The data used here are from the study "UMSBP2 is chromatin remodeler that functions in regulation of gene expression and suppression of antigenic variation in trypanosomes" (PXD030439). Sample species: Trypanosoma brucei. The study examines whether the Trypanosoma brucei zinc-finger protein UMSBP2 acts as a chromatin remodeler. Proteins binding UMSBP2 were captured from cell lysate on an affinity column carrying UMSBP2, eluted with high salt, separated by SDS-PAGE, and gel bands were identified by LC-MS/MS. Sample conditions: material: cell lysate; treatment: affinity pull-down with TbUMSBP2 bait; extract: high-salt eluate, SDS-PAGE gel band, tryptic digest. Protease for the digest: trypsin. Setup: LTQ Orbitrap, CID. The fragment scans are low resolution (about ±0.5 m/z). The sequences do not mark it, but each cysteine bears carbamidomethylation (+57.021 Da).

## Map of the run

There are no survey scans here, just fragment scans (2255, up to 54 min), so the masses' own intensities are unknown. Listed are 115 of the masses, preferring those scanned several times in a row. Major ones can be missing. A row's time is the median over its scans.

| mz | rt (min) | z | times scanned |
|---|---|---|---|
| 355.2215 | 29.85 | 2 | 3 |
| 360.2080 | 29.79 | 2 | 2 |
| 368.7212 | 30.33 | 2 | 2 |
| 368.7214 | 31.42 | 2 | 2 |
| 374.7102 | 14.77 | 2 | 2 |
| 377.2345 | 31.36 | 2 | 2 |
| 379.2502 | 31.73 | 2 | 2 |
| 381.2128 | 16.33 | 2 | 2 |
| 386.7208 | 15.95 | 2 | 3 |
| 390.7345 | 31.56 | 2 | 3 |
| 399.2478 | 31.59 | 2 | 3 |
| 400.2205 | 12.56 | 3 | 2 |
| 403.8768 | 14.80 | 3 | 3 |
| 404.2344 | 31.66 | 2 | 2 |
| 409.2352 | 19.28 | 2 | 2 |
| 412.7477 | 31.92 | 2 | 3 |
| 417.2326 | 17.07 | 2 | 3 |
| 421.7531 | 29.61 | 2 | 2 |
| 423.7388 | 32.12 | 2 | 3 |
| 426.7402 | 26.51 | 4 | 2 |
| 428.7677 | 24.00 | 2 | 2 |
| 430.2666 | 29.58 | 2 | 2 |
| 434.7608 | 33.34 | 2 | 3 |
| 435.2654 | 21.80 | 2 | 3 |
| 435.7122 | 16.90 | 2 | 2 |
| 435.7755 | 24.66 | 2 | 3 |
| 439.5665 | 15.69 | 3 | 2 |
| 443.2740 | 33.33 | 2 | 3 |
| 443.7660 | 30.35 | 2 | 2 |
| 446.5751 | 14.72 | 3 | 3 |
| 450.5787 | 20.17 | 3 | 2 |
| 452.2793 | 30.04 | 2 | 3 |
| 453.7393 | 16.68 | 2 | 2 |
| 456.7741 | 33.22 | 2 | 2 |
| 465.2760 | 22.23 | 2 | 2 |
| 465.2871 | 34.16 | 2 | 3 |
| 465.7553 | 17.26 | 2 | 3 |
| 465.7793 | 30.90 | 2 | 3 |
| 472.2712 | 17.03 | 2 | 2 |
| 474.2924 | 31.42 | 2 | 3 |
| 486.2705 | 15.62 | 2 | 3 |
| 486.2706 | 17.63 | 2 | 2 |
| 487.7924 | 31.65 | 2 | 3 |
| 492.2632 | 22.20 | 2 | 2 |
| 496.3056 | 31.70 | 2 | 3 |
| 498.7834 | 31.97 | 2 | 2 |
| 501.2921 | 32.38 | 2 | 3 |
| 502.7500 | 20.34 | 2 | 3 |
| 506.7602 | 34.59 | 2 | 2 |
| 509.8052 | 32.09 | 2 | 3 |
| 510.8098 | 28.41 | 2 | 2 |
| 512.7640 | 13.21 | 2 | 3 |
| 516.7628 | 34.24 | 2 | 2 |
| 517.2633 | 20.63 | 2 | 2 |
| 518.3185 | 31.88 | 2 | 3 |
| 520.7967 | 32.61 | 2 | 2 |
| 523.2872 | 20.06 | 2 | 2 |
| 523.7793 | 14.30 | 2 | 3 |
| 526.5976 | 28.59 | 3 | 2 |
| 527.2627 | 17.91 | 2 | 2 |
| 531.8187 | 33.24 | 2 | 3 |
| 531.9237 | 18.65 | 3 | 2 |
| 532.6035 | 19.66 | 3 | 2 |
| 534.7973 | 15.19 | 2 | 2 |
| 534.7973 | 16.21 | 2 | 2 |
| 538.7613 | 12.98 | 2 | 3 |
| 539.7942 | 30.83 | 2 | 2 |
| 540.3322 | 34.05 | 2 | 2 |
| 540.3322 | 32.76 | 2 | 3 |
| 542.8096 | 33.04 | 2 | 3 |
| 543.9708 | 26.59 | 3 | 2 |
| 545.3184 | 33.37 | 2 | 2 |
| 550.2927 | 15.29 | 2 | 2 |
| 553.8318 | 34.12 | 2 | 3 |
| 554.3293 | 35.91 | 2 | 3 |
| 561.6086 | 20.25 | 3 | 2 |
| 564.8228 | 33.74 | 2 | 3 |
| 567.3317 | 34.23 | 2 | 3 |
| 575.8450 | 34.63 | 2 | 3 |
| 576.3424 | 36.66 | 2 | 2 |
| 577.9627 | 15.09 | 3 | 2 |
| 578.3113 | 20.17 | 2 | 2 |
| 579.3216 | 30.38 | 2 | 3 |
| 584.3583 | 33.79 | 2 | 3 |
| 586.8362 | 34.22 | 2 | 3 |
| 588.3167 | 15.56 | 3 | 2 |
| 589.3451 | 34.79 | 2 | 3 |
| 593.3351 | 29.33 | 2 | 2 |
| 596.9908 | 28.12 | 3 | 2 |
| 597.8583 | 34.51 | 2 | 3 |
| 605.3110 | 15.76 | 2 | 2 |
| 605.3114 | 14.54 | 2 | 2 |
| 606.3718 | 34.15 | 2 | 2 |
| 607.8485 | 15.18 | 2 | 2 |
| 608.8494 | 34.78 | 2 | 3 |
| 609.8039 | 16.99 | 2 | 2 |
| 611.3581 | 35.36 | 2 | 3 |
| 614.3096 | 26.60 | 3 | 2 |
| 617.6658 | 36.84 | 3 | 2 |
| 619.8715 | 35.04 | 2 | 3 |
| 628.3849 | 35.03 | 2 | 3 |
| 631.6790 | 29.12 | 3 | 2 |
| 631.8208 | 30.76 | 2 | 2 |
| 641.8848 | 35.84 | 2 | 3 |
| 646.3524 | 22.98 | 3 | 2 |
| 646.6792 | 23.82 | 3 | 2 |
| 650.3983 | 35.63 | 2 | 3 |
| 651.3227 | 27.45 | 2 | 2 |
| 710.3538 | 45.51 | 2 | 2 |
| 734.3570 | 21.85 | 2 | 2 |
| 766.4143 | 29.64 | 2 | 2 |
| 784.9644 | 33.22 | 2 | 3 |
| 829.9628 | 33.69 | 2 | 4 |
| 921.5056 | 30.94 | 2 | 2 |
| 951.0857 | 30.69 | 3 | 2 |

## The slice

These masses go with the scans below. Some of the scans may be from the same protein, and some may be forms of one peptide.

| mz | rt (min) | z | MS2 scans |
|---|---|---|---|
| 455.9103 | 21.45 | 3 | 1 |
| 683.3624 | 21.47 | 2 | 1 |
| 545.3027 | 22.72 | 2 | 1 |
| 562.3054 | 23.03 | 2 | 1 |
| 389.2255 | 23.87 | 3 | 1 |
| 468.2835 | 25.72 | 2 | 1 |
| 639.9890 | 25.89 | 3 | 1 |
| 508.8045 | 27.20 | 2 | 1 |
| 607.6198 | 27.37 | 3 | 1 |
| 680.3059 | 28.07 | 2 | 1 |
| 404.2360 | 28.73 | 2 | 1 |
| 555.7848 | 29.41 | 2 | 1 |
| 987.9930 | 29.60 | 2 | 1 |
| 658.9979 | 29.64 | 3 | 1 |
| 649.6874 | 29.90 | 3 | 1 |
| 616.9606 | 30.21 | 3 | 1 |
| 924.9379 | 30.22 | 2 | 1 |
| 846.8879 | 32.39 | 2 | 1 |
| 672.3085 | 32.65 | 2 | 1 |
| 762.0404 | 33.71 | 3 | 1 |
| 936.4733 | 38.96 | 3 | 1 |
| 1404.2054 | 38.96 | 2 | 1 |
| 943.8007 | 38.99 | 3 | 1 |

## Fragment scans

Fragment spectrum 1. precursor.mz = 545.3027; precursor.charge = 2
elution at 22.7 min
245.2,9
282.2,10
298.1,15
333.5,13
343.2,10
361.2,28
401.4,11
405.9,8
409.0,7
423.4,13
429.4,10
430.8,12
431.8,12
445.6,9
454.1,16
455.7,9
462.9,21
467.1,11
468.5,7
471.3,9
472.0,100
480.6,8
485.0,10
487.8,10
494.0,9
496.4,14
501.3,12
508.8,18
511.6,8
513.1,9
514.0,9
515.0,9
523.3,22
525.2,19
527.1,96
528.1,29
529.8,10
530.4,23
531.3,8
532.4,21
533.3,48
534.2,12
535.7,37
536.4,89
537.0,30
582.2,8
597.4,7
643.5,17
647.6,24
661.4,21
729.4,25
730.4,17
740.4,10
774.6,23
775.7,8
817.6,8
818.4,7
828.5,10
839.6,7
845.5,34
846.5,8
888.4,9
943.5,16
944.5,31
Likeliest peptide: FPALKGDVDK
Match confidence: 0.98
Marked peaks: 472.0 = y9++; 536.4 = precursor-H2O++; 533.3 = y5; 845.5 = y8; 361.2 = y3; 729.4 = b7; 661.4 = y6; 943.5 = b9; 298.1 = b3-H2O; 423.4 = y8++; 534.2 = y5 M+1; 343.2 = y3-H2O; 828.5 = b8; 245.2 = b2; 846.5 = y8 M+1; 597.4 = b6-NH3

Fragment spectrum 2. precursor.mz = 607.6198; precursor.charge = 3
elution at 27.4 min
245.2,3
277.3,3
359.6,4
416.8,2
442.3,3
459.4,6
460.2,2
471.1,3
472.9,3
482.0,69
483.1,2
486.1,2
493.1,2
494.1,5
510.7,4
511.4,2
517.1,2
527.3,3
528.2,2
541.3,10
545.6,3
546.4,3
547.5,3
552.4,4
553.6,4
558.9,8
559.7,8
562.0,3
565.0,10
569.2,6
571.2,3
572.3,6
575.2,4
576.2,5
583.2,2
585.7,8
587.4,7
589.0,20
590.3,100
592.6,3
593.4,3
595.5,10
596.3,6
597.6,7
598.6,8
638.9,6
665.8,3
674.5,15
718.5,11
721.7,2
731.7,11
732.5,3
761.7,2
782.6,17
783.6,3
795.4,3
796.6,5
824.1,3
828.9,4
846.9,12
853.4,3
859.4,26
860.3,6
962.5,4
Likeliest peptide: GAETDAAKDPFVCFHR
Match confidence: 0.99
Marked peaks: 482.0 = y7++; 859.4 = b9; 589.0 = y15+++; 782.6 = y13++; 674.5 = y11++; 846.9 = y14++; 731.7 = y12++; 718.5 = y5; 565.0 = y14+++; 860.3 = b9 M+1; 459.4 = y3; 962.5 = y7

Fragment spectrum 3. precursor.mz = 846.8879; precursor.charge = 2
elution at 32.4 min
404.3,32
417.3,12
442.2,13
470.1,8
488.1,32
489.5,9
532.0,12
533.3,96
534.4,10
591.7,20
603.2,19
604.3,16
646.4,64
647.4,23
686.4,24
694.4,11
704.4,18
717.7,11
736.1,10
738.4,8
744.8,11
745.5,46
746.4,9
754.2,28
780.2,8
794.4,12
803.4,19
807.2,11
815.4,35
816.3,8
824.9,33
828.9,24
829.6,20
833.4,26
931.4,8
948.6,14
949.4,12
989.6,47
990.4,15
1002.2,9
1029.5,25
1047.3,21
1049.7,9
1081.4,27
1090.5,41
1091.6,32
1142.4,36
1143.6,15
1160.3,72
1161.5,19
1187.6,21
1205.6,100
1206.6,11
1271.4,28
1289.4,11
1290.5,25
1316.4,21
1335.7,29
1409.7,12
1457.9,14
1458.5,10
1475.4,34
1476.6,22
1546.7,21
Likeliest peptide: ADTAEDTEDVIEWAK
Match confidence: 0.99
Marked peaks: 1205.6 = y10; 533.3 = y4; 1160.3 = b11; 646.4 = y5; 989.6 = y8; 745.5 = y6; 1090.5 = y9; 1142.4 = b11-H2O; 815.4 = b8-H2O; 1475.4 = b13; 404.3 = y3; 1091.6 = y9 M+1; 488.1 = b5; 1271.4 = b12-H2O; 754.2 = y13++; 833.4 = b8; 1029.5 = b10-H2O; 686.4 = b7-H2O; 647.4 = y5 M+1; 1047.3 = b10; 1187.6 = y10-H2O; 1546.7 = b14; 603.2 = b6; 1161.5 = b11 M+1; 704.4 = b7; 1143.6 = b11-H2O M+1; 990.4 = y8 M+1; 948.6 = b9; 1289.4 = b12; 1206.6 = y10 M+1; 534.4 = y4 M+1; 746.4 = y6 M+1; 816.3 = b8-H2O M+1; 470.1 = b5-H2O

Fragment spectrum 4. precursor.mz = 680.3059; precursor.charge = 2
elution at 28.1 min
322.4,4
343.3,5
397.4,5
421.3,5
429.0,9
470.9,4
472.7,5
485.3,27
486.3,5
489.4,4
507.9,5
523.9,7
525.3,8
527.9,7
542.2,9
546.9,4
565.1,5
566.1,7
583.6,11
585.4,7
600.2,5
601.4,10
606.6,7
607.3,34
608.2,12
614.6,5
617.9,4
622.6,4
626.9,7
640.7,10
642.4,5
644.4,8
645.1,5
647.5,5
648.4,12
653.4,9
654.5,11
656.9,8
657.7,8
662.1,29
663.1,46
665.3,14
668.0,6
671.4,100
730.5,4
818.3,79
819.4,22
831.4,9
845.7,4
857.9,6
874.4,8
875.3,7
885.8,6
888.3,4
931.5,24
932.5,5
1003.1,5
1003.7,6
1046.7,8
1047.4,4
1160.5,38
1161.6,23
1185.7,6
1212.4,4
Likeliest peptide: AQNDLFGEYM(+15.99)R
Match confidence: 0.99
Marked peaks: 818.3 = y6; 1160.5 = y9; 485.3 = y3; 931.5 = y7; 1161.6 = y9 M+1; 819.4 = y6 M+1; 429.0 = b4; 653.4 = y5-H2O; 542.2 = b5; 525.3 = b5-NH3; 1046.7 = y8; 1185.7 = b10; 932.5 = y7 M+1; 486.3 = y3 M+1

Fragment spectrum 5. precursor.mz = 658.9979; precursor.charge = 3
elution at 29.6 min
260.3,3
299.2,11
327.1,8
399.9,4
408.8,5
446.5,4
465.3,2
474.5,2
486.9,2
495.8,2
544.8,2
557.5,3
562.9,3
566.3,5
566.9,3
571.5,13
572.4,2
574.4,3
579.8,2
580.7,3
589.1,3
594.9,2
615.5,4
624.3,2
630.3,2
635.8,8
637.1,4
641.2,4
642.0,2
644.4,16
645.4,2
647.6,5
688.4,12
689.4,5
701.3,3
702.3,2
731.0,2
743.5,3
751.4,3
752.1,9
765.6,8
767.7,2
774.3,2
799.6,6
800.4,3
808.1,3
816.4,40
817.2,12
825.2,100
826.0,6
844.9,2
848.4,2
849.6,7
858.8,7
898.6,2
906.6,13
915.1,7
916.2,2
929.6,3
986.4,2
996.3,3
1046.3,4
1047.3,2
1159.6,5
Likeliest peptide: YYFYHNTGLQNQSVLK
Match confidence: 0.99
Marked peaks: 825.2 = y14++; 816.4 = y7; 644.4 = b10++; 571.5 = b9-H2O++; 817.2 = y7 M+1; 688.4 = y6; 299.2 = a2; 765.6 = b12++; 635.8 = b10-NH3++ or b10-H2O++; 327.1 = b2; 915.1 = b15++; 1159.6 = b9; 689.4 = y6 M+1; 408.8 = y7++; 446.5 = y4; 751.4 = y13++; 701.3 = b11++; 574.4 = y5; 929.6 = y8; 260.3 = y2; 774.3 = b5

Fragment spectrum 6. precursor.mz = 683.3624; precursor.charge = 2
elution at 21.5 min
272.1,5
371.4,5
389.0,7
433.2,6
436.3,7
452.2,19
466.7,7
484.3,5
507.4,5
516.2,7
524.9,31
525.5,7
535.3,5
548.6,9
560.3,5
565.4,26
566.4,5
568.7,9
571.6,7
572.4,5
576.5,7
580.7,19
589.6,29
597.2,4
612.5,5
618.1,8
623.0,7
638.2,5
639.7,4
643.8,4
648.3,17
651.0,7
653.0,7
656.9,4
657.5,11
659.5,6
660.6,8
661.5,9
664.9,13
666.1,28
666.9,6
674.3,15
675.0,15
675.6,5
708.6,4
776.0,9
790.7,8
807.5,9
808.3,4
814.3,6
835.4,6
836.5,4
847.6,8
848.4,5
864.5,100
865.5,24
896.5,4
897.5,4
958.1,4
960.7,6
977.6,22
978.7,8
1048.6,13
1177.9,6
Likeliest peptide: STEALGNKLYNR
Match confidence: 0.99
Marked peaks: 864.5 = y7; 524.9 = y9++; 589.6 = y10++; 565.4 = y4; 865.5 = y7 M+1; 977.6 = y8; 452.2 = y3; 674.3 = precursor-H2O++; 1048.6 = y9; 807.5 = y6; 978.7 = y8 M+1; 847.6 = y7-NH3; 566.4 = y4 M+1; 272.1 = y2-NH3; 484.3 = b5-H2O; 808.3 = y6 M+1; 896.5 = b9-H2O

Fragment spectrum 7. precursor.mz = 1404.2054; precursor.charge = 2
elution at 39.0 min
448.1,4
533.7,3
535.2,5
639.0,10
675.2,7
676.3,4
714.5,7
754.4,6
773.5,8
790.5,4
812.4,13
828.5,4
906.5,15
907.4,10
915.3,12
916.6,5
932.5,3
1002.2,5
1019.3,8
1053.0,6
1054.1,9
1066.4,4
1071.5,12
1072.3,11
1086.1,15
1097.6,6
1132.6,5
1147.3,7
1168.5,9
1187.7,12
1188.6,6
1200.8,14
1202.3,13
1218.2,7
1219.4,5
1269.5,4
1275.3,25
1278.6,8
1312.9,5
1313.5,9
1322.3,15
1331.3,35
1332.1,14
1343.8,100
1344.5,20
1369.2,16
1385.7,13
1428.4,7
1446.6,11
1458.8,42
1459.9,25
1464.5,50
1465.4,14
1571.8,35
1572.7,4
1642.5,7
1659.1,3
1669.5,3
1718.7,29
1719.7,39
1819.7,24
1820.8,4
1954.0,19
Likeliest peptide: ATSLTDSNPTTFLDPNILSNDGTTALK
Match confidence: 0.90
Marked peaks: 1343.8 = y13; 1464.5 = b14; 1458.8 = y14; 1719.7 = y16 M+1; 1571.8 = y15; 1718.7 = y16; 1459.9 = y14 M+1; 1819.7 = y17; 906.5 = y9; 1465.4 = b14 M+1; 1071.5 = b11-H2O; 1446.6 = b14-H2O; 907.4 = y9 M+1; 773.5 = b8-NH3; 1019.3 = y10; 1218.2 = y23++; 1132.6 = y11; 790.5 = b8; 1066.4 = y20++; 1820.8 = y17 M+1; 1572.7 = y15 M+1

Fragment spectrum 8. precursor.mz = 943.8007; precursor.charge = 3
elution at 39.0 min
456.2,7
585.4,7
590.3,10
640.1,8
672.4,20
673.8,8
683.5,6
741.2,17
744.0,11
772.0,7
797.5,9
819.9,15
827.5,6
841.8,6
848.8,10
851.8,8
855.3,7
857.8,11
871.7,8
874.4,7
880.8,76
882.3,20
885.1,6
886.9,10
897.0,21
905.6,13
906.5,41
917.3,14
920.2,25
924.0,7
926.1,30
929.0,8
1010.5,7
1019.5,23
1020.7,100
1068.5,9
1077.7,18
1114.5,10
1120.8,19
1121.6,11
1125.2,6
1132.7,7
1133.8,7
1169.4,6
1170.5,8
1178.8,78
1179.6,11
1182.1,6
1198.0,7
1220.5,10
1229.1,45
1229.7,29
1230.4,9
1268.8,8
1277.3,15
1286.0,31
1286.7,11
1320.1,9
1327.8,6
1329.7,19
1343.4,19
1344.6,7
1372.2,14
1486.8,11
Against scan 7, this peptide measures about 21.98 Da heavier. Shared peaks include that scan's y9, y10 and y11. Shifted by that mass, divided by the ion's charge: that scan's b14 to 1486.8, y20++ to 1077.7, y23++ to 1229.1.
Likeliest peptide: ATSLTDSNPTTFLDPNILSNDGTTALK, carrying a sodium ion in place of a proton (+21.982 Da) at an undetermined site
Match confidence: 0.90
Marked peaks: 1020.7 = y19++; 1178.8 = y22++; 1229.1 = y23++; 906.5 = y9; 1286.0 = y24++ or b25++; 1019.5 = y10; 897.0 = b17-H2O++; 672.4 = y13++; 1120.8 = b21++; 1077.7 = y20++; 741.2 = y14++; 1486.8 = b14; 744.0 = b14++; 590.3 = y6; 797.5 = y15++; 1068.5 = y20-H2O++; 456.2 = b5-H2O; 1132.7 = y11

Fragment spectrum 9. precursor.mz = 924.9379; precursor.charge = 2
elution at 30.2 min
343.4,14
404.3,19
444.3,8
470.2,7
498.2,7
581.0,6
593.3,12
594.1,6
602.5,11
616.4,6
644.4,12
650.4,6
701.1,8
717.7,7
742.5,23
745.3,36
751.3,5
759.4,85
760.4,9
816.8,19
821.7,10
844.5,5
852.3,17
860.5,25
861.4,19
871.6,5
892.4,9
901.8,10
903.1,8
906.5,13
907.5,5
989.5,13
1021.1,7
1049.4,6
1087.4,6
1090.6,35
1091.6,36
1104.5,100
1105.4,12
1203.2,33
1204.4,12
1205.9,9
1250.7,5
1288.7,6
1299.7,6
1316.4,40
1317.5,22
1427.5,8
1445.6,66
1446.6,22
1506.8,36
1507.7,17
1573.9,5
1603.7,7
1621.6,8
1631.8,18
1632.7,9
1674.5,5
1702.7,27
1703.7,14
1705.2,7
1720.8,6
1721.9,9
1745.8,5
Compared with scan 3, the neutral mass is about 156.10 Da heavier. The peaks in common include that scan's y3, y6, y9 and y10. Moved by the same mass: that scan's b5 to 644.4 (b6 here), b6 to 759.4 (b7 here), b9 to 1104.5 (b10 here), b11 to 1316.4 (b12 here), b12 to 1445.6 (b13 here).
Likeliest peptide: RADTAEDTEDVIEWAK
Match confidence: 0.99
Marked peaks: 1104.5 = b10; 759.4 = b7; 1445.6 = b13; 1316.4 = b12; 745.3 = y6; 1506.8 = y13; 1090.6 = y9; 1702.7 = b15; 860.5 = y7 or b8; 742.5 = b7-NH3; 1317.5 = b12 M+1; 1446.6 = b13 M+1; 404.3 = y3; 1631.8 = b14; 1507.7 = y13 M+1; 1703.7 = b15 M+1; 343.4 = b3; 989.5 = y8 or b9; 644.4 = b6; 1105.4 = b10 M+1; 602.5 = b11++; 1632.7 = b14 M+1; 1205.9 = y10; 760.4 = b7 M+1; 1427.5 = b13-H2O; 444.3 = b4; 1621.6 = y14; 498.2 = b5-NH3; 616.4 = a6; 1299.7 = b12-NH3; 1288.7 = a12; 1087.4 = b10-NH3

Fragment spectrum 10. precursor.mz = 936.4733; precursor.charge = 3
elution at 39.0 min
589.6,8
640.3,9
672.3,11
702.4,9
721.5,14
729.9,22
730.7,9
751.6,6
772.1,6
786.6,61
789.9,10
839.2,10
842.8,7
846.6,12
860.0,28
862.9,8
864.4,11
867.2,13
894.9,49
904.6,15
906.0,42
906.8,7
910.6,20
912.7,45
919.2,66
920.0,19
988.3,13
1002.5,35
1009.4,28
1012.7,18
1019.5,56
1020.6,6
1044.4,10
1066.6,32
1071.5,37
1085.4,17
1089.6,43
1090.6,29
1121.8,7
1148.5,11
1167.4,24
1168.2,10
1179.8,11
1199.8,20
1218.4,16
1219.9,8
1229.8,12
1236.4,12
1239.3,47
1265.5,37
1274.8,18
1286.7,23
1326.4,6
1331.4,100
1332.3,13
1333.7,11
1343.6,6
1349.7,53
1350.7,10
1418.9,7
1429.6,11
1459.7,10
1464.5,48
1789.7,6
The same neutral mass as scan 7, in a different charge state and at about the same time. Shared peaks include that scan's b14, y10, y13 and y20++.
Likeliest peptide: ATSLTDSNPTTFLDPNILSNDGTTALK
Match confidence: 0.99
Marked peaks: 1331.4 = b26++; 786.6 = y15++; 1019.5 = y10; 1349.7 = b13; 894.9 = b17++; 1464.5 = b14; 1239.3 = b24++; 1089.6 = b11; 1071.5 = b11-H2O; 1265.5 = b25-H2O++ or y24-H2O++; 1066.6 = y20++; 1090.6 = b11 M+1; 1009.4 = y19++; 860.0 = y16++; 1167.4 = y22++; 729.9 = y14++; 910.6 = y17++; 1274.8 = y24++ or b25++; 1218.4 = b12-H2O or y23++; 988.3 = b10; 1236.4 = b12; 1179.8 = b23-H2O++; 672.3 = y13++; 1350.7 = b13 M+1; 1020.6 = y10 M+1; 1343.6 = y13

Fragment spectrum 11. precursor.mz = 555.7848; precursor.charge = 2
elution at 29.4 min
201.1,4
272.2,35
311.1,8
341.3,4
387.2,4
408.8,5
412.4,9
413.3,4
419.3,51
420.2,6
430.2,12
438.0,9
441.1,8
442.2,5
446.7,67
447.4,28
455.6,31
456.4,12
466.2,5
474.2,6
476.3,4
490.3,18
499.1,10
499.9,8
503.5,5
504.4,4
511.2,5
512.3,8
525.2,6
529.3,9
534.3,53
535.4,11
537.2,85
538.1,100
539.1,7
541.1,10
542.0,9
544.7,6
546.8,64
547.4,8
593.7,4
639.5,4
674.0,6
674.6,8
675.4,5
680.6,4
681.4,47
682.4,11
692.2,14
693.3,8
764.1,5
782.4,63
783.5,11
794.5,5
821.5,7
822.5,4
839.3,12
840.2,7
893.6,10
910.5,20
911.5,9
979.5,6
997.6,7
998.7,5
Likeliest peptide: ISQTFDFPR
Match confidence: 0.99
Marked peaks: 546.8 = precursor-H2O++; 782.4 = y6; 534.3 = y4; 419.3 = y3; 681.4 = y5; 272.2 = y2; 455.6 = y7++; 910.5 = y7; 490.3 = y8-H2O++; 692.2 = b6; 430.2 = b4; 535.4 = y4 M+1; 682.4 = y5 M+1; 783.5 = y6 M+1; 911.5 = y7 M+1; 693.3 = b6 M+1; 311.1 = b3-H2O; 997.6 = y8; 821.5 = b7-H2O; 979.5 = y8-H2O; 420.2 = y3 M+1; 998.7 = y8 M+1; 201.1 = b2; 341.3 = y5++

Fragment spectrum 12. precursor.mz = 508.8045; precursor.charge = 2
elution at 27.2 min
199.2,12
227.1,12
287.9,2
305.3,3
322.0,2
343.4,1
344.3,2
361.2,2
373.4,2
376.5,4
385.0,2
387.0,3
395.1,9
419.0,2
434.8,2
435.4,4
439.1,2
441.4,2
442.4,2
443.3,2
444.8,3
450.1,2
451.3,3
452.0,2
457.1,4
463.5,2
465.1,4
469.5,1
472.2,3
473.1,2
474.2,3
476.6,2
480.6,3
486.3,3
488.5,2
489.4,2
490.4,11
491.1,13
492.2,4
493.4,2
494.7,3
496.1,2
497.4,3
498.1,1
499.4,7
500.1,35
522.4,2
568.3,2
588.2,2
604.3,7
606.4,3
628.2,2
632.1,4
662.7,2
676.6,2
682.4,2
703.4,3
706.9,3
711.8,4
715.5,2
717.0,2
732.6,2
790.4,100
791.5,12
Likeliest peptide: IISVDIATGK
Match confidence: 0.99
Marked peaks: 790.4 = y8; 500.1 = precursor-H2O++; 227.1 = b2; 199.2 = a2; 791.5 = y8 M+1; 395.1 = b4-H2O; 604.3 = y6; 703.4 = y7; 472.2 = y5-NH3; 305.3 = y3

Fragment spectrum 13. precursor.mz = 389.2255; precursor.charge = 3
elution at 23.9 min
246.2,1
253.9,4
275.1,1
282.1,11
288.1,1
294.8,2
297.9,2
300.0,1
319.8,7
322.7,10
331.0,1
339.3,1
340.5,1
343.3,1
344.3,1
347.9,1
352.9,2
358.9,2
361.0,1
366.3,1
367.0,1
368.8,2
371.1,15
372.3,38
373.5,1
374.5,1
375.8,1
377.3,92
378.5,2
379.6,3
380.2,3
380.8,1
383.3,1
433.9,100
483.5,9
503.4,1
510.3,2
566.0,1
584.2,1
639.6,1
Likeliest peptide: EAVLDHAALVK
Match confidence: 0.99
Marked peaks: 433.9 = y8++; 377.3 = y7++; 282.1 = b3-H2O; 322.7 = y9+++; 483.5 = y9++; 319.8 = y6++

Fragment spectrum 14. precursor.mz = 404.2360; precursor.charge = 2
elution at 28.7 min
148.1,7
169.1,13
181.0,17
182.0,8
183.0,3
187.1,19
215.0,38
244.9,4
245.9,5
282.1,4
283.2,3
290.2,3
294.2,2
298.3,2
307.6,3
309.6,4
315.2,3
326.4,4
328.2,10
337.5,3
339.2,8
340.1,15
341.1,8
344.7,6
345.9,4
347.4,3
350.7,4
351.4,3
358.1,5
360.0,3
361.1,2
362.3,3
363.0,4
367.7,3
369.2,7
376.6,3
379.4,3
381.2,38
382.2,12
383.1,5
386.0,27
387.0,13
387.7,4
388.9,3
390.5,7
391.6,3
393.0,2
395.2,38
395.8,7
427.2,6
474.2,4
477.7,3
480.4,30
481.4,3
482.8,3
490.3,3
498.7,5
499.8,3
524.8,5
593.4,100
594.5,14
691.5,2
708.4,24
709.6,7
Likeliest peptide: VDLVSFK
Match confidence: 0.98
Marked peaks: 593.4 = y5; 395.2 = precursor-H2O++; 381.2 = y3; 215.0 = b2; 480.4 = y4; 708.4 = y6; 187.1 = a2; 594.5 = y5 M+1; 382.2 = y3 M+1; 328.2 = b3; 709.6 = y6 M+1; 427.2 = b4; 481.4 = y4 M+1; 294.2 = y2

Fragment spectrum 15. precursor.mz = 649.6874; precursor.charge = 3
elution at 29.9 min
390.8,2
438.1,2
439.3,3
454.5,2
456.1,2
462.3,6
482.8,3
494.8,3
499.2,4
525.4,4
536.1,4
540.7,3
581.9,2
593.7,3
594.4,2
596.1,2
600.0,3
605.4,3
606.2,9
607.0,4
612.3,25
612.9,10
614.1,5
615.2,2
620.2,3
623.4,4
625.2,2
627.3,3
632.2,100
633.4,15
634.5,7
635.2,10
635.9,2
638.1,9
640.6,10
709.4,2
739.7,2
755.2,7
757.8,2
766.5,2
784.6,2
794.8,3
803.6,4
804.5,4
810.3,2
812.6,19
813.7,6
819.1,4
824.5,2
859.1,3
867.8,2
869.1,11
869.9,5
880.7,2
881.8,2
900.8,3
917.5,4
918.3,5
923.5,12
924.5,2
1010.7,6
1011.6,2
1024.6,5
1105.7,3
Likeliest peptide: LPIDGAEKLSPSTLTYNK
Match confidence: 0.98
Marked peaks: 612.3 = y17+++; 812.6 = y15++; 923.5 = y8; 869.1 = y16++; 638.1 = y5; 606.2 = y17-H2O+++; 1010.7 = y9; 1024.6 = b10; 917.5 = y17++; 439.3 = b4; 1011.6 = y9 M+1; 824.5 = b8; 924.5 = y8 M+1

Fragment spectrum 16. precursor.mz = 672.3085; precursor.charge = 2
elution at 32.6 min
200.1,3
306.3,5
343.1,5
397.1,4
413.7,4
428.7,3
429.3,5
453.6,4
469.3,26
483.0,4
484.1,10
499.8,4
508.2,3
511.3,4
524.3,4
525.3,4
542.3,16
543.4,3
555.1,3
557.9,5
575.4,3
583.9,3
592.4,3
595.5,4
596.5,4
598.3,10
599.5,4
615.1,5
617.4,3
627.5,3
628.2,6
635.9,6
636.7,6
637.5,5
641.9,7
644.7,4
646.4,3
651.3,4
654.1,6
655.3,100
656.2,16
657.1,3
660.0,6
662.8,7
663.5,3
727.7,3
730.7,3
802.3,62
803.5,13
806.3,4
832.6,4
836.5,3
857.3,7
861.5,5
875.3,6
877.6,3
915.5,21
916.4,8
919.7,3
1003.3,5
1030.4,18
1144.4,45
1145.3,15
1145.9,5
Relative to scan 4, the neutral mass is about 15.99 Da lighter. Shared peaks include that scan's b4 and b5. Shifted by that mass: that scan's y3 to 469.3, y6 to 802.3, y7 to 915.5, y8 to 1030.4, y9 to 1144.4.
Likeliest peptide: AQNDLFGEYMR
Match confidence: 0.99
Marked peaks: 655.3 = y5; 802.3 = y6; 1144.4 = y9; 469.3 = y3; 915.5 = y7; 1030.4 = y8; 542.3 = b5; 656.2 = y5 M+1; 1145.3 = y9 M+1; 598.3 = y4; 916.4 = y7 M+1; 857.3 = b8-H2O; 875.3 = b8; 429.3 = b4; 524.3 = b5-H2O; 599.5 = y4 M+1; 543.4 = b5 M+1; 200.1 = b2

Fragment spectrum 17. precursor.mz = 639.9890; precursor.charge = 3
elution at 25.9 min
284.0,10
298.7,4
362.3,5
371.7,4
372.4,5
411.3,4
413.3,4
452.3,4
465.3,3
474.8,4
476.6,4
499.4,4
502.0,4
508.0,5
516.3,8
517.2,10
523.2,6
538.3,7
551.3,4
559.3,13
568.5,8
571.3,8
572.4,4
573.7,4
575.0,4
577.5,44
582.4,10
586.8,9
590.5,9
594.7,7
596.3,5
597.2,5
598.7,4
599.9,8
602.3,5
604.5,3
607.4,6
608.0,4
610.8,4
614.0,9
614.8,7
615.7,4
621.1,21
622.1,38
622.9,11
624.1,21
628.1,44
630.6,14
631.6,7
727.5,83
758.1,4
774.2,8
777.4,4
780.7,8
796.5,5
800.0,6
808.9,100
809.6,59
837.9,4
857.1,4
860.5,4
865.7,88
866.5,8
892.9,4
Likeliest peptide: STLYYCCLDKPELKK
Match confidence: 0.99
Marked peaks: 808.9 = y12++; 865.7 = y13++; 727.5 = y11++; 577.5 = y13+++; 628.1 = b5; 517.2 = y4; 284.0 = b3-H2O; 614.0 = y5

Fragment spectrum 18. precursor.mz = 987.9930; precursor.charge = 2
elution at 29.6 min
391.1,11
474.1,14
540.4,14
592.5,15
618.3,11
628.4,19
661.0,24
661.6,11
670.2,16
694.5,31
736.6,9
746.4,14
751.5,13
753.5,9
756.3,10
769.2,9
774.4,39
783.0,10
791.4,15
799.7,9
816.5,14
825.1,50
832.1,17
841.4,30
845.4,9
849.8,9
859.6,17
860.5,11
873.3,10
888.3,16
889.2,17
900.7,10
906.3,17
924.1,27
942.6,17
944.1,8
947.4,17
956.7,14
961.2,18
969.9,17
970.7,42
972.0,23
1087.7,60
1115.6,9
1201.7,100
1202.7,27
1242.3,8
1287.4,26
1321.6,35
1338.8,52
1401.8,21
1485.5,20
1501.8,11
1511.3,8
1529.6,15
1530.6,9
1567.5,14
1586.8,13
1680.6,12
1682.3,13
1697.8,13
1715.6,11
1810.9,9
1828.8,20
Same neutral mass as scan 5, at another charge and at about the same time. Shared peaks include that scan's b5, y7, y13++ and y14++.
Likeliest peptide: YYFYHNTGLQNQSVLK
Match confidence: 0.99
Marked peaks: 1201.7 = y11; 1087.7 = y10; 1338.8 = y12; 825.1 = y14++; 774.4 = b5; 1202.7 = y11 M+1; 1401.8 = b11; 1828.8 = b15; 888.3 = b6; 670.2 = y12++; 1529.6 = b12; 592.5 = y11-H2O++; 816.5 = y7; 474.1 = b3; 746.4 = a5; 1697.8 = b14-H2O; 751.5 = y13++; 1501.8 = y13; 756.3 = b5-H2O; 1530.6 = b12 M+1; 1810.9 = b15-H2O

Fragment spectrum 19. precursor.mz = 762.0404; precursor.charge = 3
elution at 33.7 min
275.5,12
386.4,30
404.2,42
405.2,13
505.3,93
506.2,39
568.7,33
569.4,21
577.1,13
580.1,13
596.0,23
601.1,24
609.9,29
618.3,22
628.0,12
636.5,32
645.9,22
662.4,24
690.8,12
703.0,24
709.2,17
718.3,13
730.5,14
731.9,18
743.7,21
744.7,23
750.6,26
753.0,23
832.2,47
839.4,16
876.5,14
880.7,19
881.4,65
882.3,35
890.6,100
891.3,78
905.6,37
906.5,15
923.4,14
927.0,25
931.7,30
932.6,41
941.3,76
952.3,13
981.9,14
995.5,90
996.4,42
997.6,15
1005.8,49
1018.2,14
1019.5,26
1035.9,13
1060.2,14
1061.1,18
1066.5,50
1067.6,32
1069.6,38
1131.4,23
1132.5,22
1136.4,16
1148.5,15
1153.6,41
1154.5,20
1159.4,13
Likeliest peptide: VFKDDNIEGLSADDFITEQK
Match confidence: 0.99
Marked peaks: 890.6 = b16++; 505.3 = y4; 995.5 = y8; 941.3 = b17++; 881.4 = b16-H2O++; 1066.5 = y9; 1005.8 = b18++; 404.2 = y3; 996.4 = y8 M+1; 1153.6 = y10; 506.2 = y4 M+1; 1069.6 = b19++; 1067.6 = y9 M+1; 636.5 = b12-H2O++; 609.9 = b11++; 1019.5 = y18++; 662.4 = y12++; 703.0 = b13++; 618.3 = y5; 1154.5 = y10 M+1; 405.2 = y3 M+1

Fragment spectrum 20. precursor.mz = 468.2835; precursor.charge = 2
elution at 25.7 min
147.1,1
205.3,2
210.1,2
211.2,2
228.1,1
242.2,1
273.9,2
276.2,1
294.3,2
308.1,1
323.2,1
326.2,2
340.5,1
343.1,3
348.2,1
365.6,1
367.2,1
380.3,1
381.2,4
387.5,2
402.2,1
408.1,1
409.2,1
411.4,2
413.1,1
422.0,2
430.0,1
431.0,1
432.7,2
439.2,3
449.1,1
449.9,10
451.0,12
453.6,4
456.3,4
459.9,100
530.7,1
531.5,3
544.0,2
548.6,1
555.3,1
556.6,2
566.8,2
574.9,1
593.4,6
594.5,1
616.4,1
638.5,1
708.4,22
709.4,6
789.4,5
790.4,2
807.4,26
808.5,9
Compared with scan 14, this peptide measures about 128.10 Da heavier. Shared peaks include that scan's y3, y5 and y6. Shifted by that mass: scan 14's b2 to 343.1 (b3 here), b3 to 456.3 (b4 here).
Likeliest peptide: KVDLVSFK
Match confidence: 0.99
Marked peaks: 807.4 = y7; 708.4 = y6; 808.5 = y7 M+1; 593.4 = y5; 709.4 = y6 M+1; 456.3 = b4; 381.2 = y3; 343.1 = b3; 439.2 = b4-NH3; 210.1 = b2-H2O; 326.2 = b3-NH3; 594.5 = y5 M+1

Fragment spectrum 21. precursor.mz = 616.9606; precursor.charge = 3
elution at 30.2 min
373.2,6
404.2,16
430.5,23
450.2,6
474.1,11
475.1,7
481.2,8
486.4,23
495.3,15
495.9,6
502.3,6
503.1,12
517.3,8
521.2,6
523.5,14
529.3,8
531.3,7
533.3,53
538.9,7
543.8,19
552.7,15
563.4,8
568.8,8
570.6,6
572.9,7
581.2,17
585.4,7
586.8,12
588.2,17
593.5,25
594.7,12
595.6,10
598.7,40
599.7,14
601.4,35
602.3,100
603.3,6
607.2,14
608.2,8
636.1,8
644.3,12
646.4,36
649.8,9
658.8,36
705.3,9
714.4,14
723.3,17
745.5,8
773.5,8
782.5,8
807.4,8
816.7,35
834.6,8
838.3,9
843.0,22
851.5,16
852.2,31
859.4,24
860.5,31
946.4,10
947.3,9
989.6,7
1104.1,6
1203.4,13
The same neutral mass as scan 9, in a different charge state and at about the same time. Shared peaks include scan 9's b6, b11++, y3 and y6.
Likeliest peptide: RADTAEDTEDVIEWAK
Match confidence: 0.99
Marked peaks: 602.3 = b11++; 533.3 = y4; 646.4 = y5; 658.8 = b12++; 816.7 = b14++; 852.2 = b15++; 860.5 = y7; 593.5 = b11-H2O++; 486.4 = b9-H2O++ or y8-H2O++; 843.0 = b15-H2O++; 543.8 = b10-H2O++; 723.3 = b13++; 404.2 = y3; 552.7 = b10++; 495.3 = b9++ or y8++; 714.4 = b13-H2O++; 644.3 = b6; 649.8 = b12-H2O++; 745.5 = y6; 807.4 = b14-H2O++; 989.6 = y8; 373.2 = y6++

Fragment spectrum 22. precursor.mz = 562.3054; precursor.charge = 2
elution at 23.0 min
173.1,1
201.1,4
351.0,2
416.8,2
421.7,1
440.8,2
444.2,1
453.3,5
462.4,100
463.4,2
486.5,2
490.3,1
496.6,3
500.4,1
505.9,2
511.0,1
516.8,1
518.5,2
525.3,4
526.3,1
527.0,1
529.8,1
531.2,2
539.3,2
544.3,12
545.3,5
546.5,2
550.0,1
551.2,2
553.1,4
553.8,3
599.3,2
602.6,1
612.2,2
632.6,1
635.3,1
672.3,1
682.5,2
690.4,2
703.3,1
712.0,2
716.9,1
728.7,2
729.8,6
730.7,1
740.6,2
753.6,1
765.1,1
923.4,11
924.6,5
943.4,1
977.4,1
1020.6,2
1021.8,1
Likeliest peptide: LSPSTLTYNK
Match confidence: 0.95
Marked peaks: 462.4 = y8++; 923.4 = y8; 924.6 = y8 M+1; 453.3 = y8-H2O++; 525.3 = y4; 201.1 = b2; 599.3 = b6; 526.3 = y4 M+1

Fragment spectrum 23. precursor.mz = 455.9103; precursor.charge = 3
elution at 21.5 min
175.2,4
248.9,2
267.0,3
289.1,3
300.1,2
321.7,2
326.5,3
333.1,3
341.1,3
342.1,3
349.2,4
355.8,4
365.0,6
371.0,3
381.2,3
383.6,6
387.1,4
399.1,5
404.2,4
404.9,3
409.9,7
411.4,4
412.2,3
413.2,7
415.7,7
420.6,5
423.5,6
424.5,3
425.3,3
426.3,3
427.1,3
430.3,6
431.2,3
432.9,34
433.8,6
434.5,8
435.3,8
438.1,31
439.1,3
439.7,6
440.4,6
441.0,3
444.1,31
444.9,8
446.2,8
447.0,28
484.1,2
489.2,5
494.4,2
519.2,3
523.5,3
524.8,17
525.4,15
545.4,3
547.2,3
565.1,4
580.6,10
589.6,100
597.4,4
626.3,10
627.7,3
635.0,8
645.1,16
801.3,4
Likeliest peptide: STEALGNKLYNR
Match confidence: 0.99
Marked peaks: 589.6 = y10++; 432.9 = y7++; 524.8 = y9++; 580.6 = y10-H2O++; 435.3 = y3-NH3; 175.2 = y1; 801.3 = b8

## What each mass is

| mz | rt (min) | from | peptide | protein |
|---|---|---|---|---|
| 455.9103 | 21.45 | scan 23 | STEALGNKLYNR | Prolyl endopeptidase (Q38AG2) |
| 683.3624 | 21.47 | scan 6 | STEALGNKLYNR | Prolyl endopeptidase (Q38AG2) |
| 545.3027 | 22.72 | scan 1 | FPALKGDVDK | Prolyl endopeptidase (Q38AG2) |
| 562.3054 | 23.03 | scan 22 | LSPSTLTYNK | Prolyl endopeptidase (Q38AG2) |
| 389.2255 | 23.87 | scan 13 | EAVLDHAALVK | Prolyl endopeptidase (Q38AG2) |
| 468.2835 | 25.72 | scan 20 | KVDLVSFK | Prolyl endopeptidase (Q38AG2) |
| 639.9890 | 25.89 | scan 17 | STLYYCCLDKPELKK | Prolyl endopeptidase (Q38AG2) |
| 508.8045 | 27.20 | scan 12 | IISVDIATGK | Prolyl endopeptidase (Q38AG2) |
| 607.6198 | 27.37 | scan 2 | GAETDAAKDPFVCFHR | Prolyl endopeptidase (Q38AG2) |
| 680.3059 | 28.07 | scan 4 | AQNDLFGEYM(+15.99)R | Prolyl endopeptidase (Q38AG2) |
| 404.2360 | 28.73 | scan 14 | VDLVSFK | Prolyl endopeptidase (Q38AG2) |
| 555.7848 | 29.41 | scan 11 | ISQTFDFPR | Prolyl endopeptidase (Q38AG2) |
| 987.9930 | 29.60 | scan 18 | YYFYHNTGLQNQSVLK | Prolyl endopeptidase (Q38AG2) |
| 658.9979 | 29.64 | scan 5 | YYFYHNTGLQNQSVLK | Prolyl endopeptidase (Q38AG2) |
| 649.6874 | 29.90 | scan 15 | LPIDGAEKLSPSTLTYNK | Prolyl endopeptidase (Q38AG2) |
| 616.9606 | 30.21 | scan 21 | RADTAEDTEDVIEWAK | Prolyl endopeptidase (Q38AG2) |
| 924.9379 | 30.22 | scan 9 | RADTAEDTEDVIEWAK | Prolyl endopeptidase (Q38AG2) |
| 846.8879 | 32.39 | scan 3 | ADTAEDTEDVIEWAK | Prolyl endopeptidase (Q38AG2) |
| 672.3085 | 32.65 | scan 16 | AQNDLFGEYMR | Prolyl endopeptidase (Q38AG2) |
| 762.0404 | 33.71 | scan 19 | VFKDDNIEGLSADDFITEQK | Prolyl endopeptidase (Q38AG2) |
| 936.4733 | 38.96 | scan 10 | ATSLTDSNPTTFLDPNILSNDGTTALK | Prolyl endopeptidase (Q38AG2) |
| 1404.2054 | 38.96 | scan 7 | ATSLTDSNPTTFLDPNILSNDGTTALK | Prolyl endopeptidase (Q38AG2) |
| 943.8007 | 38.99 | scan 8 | ATSLTDSNPTTFLDPNILSNDGTTALK and a sodium ion in place of a proton (+21.982 Da), position not fixed by the fragments | Prolyl endopeptidase (Q38AG2) |

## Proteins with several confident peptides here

- Scans 1, 2, 3, 4, 5, 6, 7, 8, 9, 10, 11, 12, 13, 14, 15, 16, 17, 18, 19, 20, 21, 22 and 23: 17 peptides of Prolyl endopeptidase (Tb10.6k15.2520, Q38AG2). These scans cover residues 43-74, 85-100, 102-128, 157-172, 189-214, 266-283, 315-324, 333-343, 356-370, 386-393 and 417-436 of its 698 residues.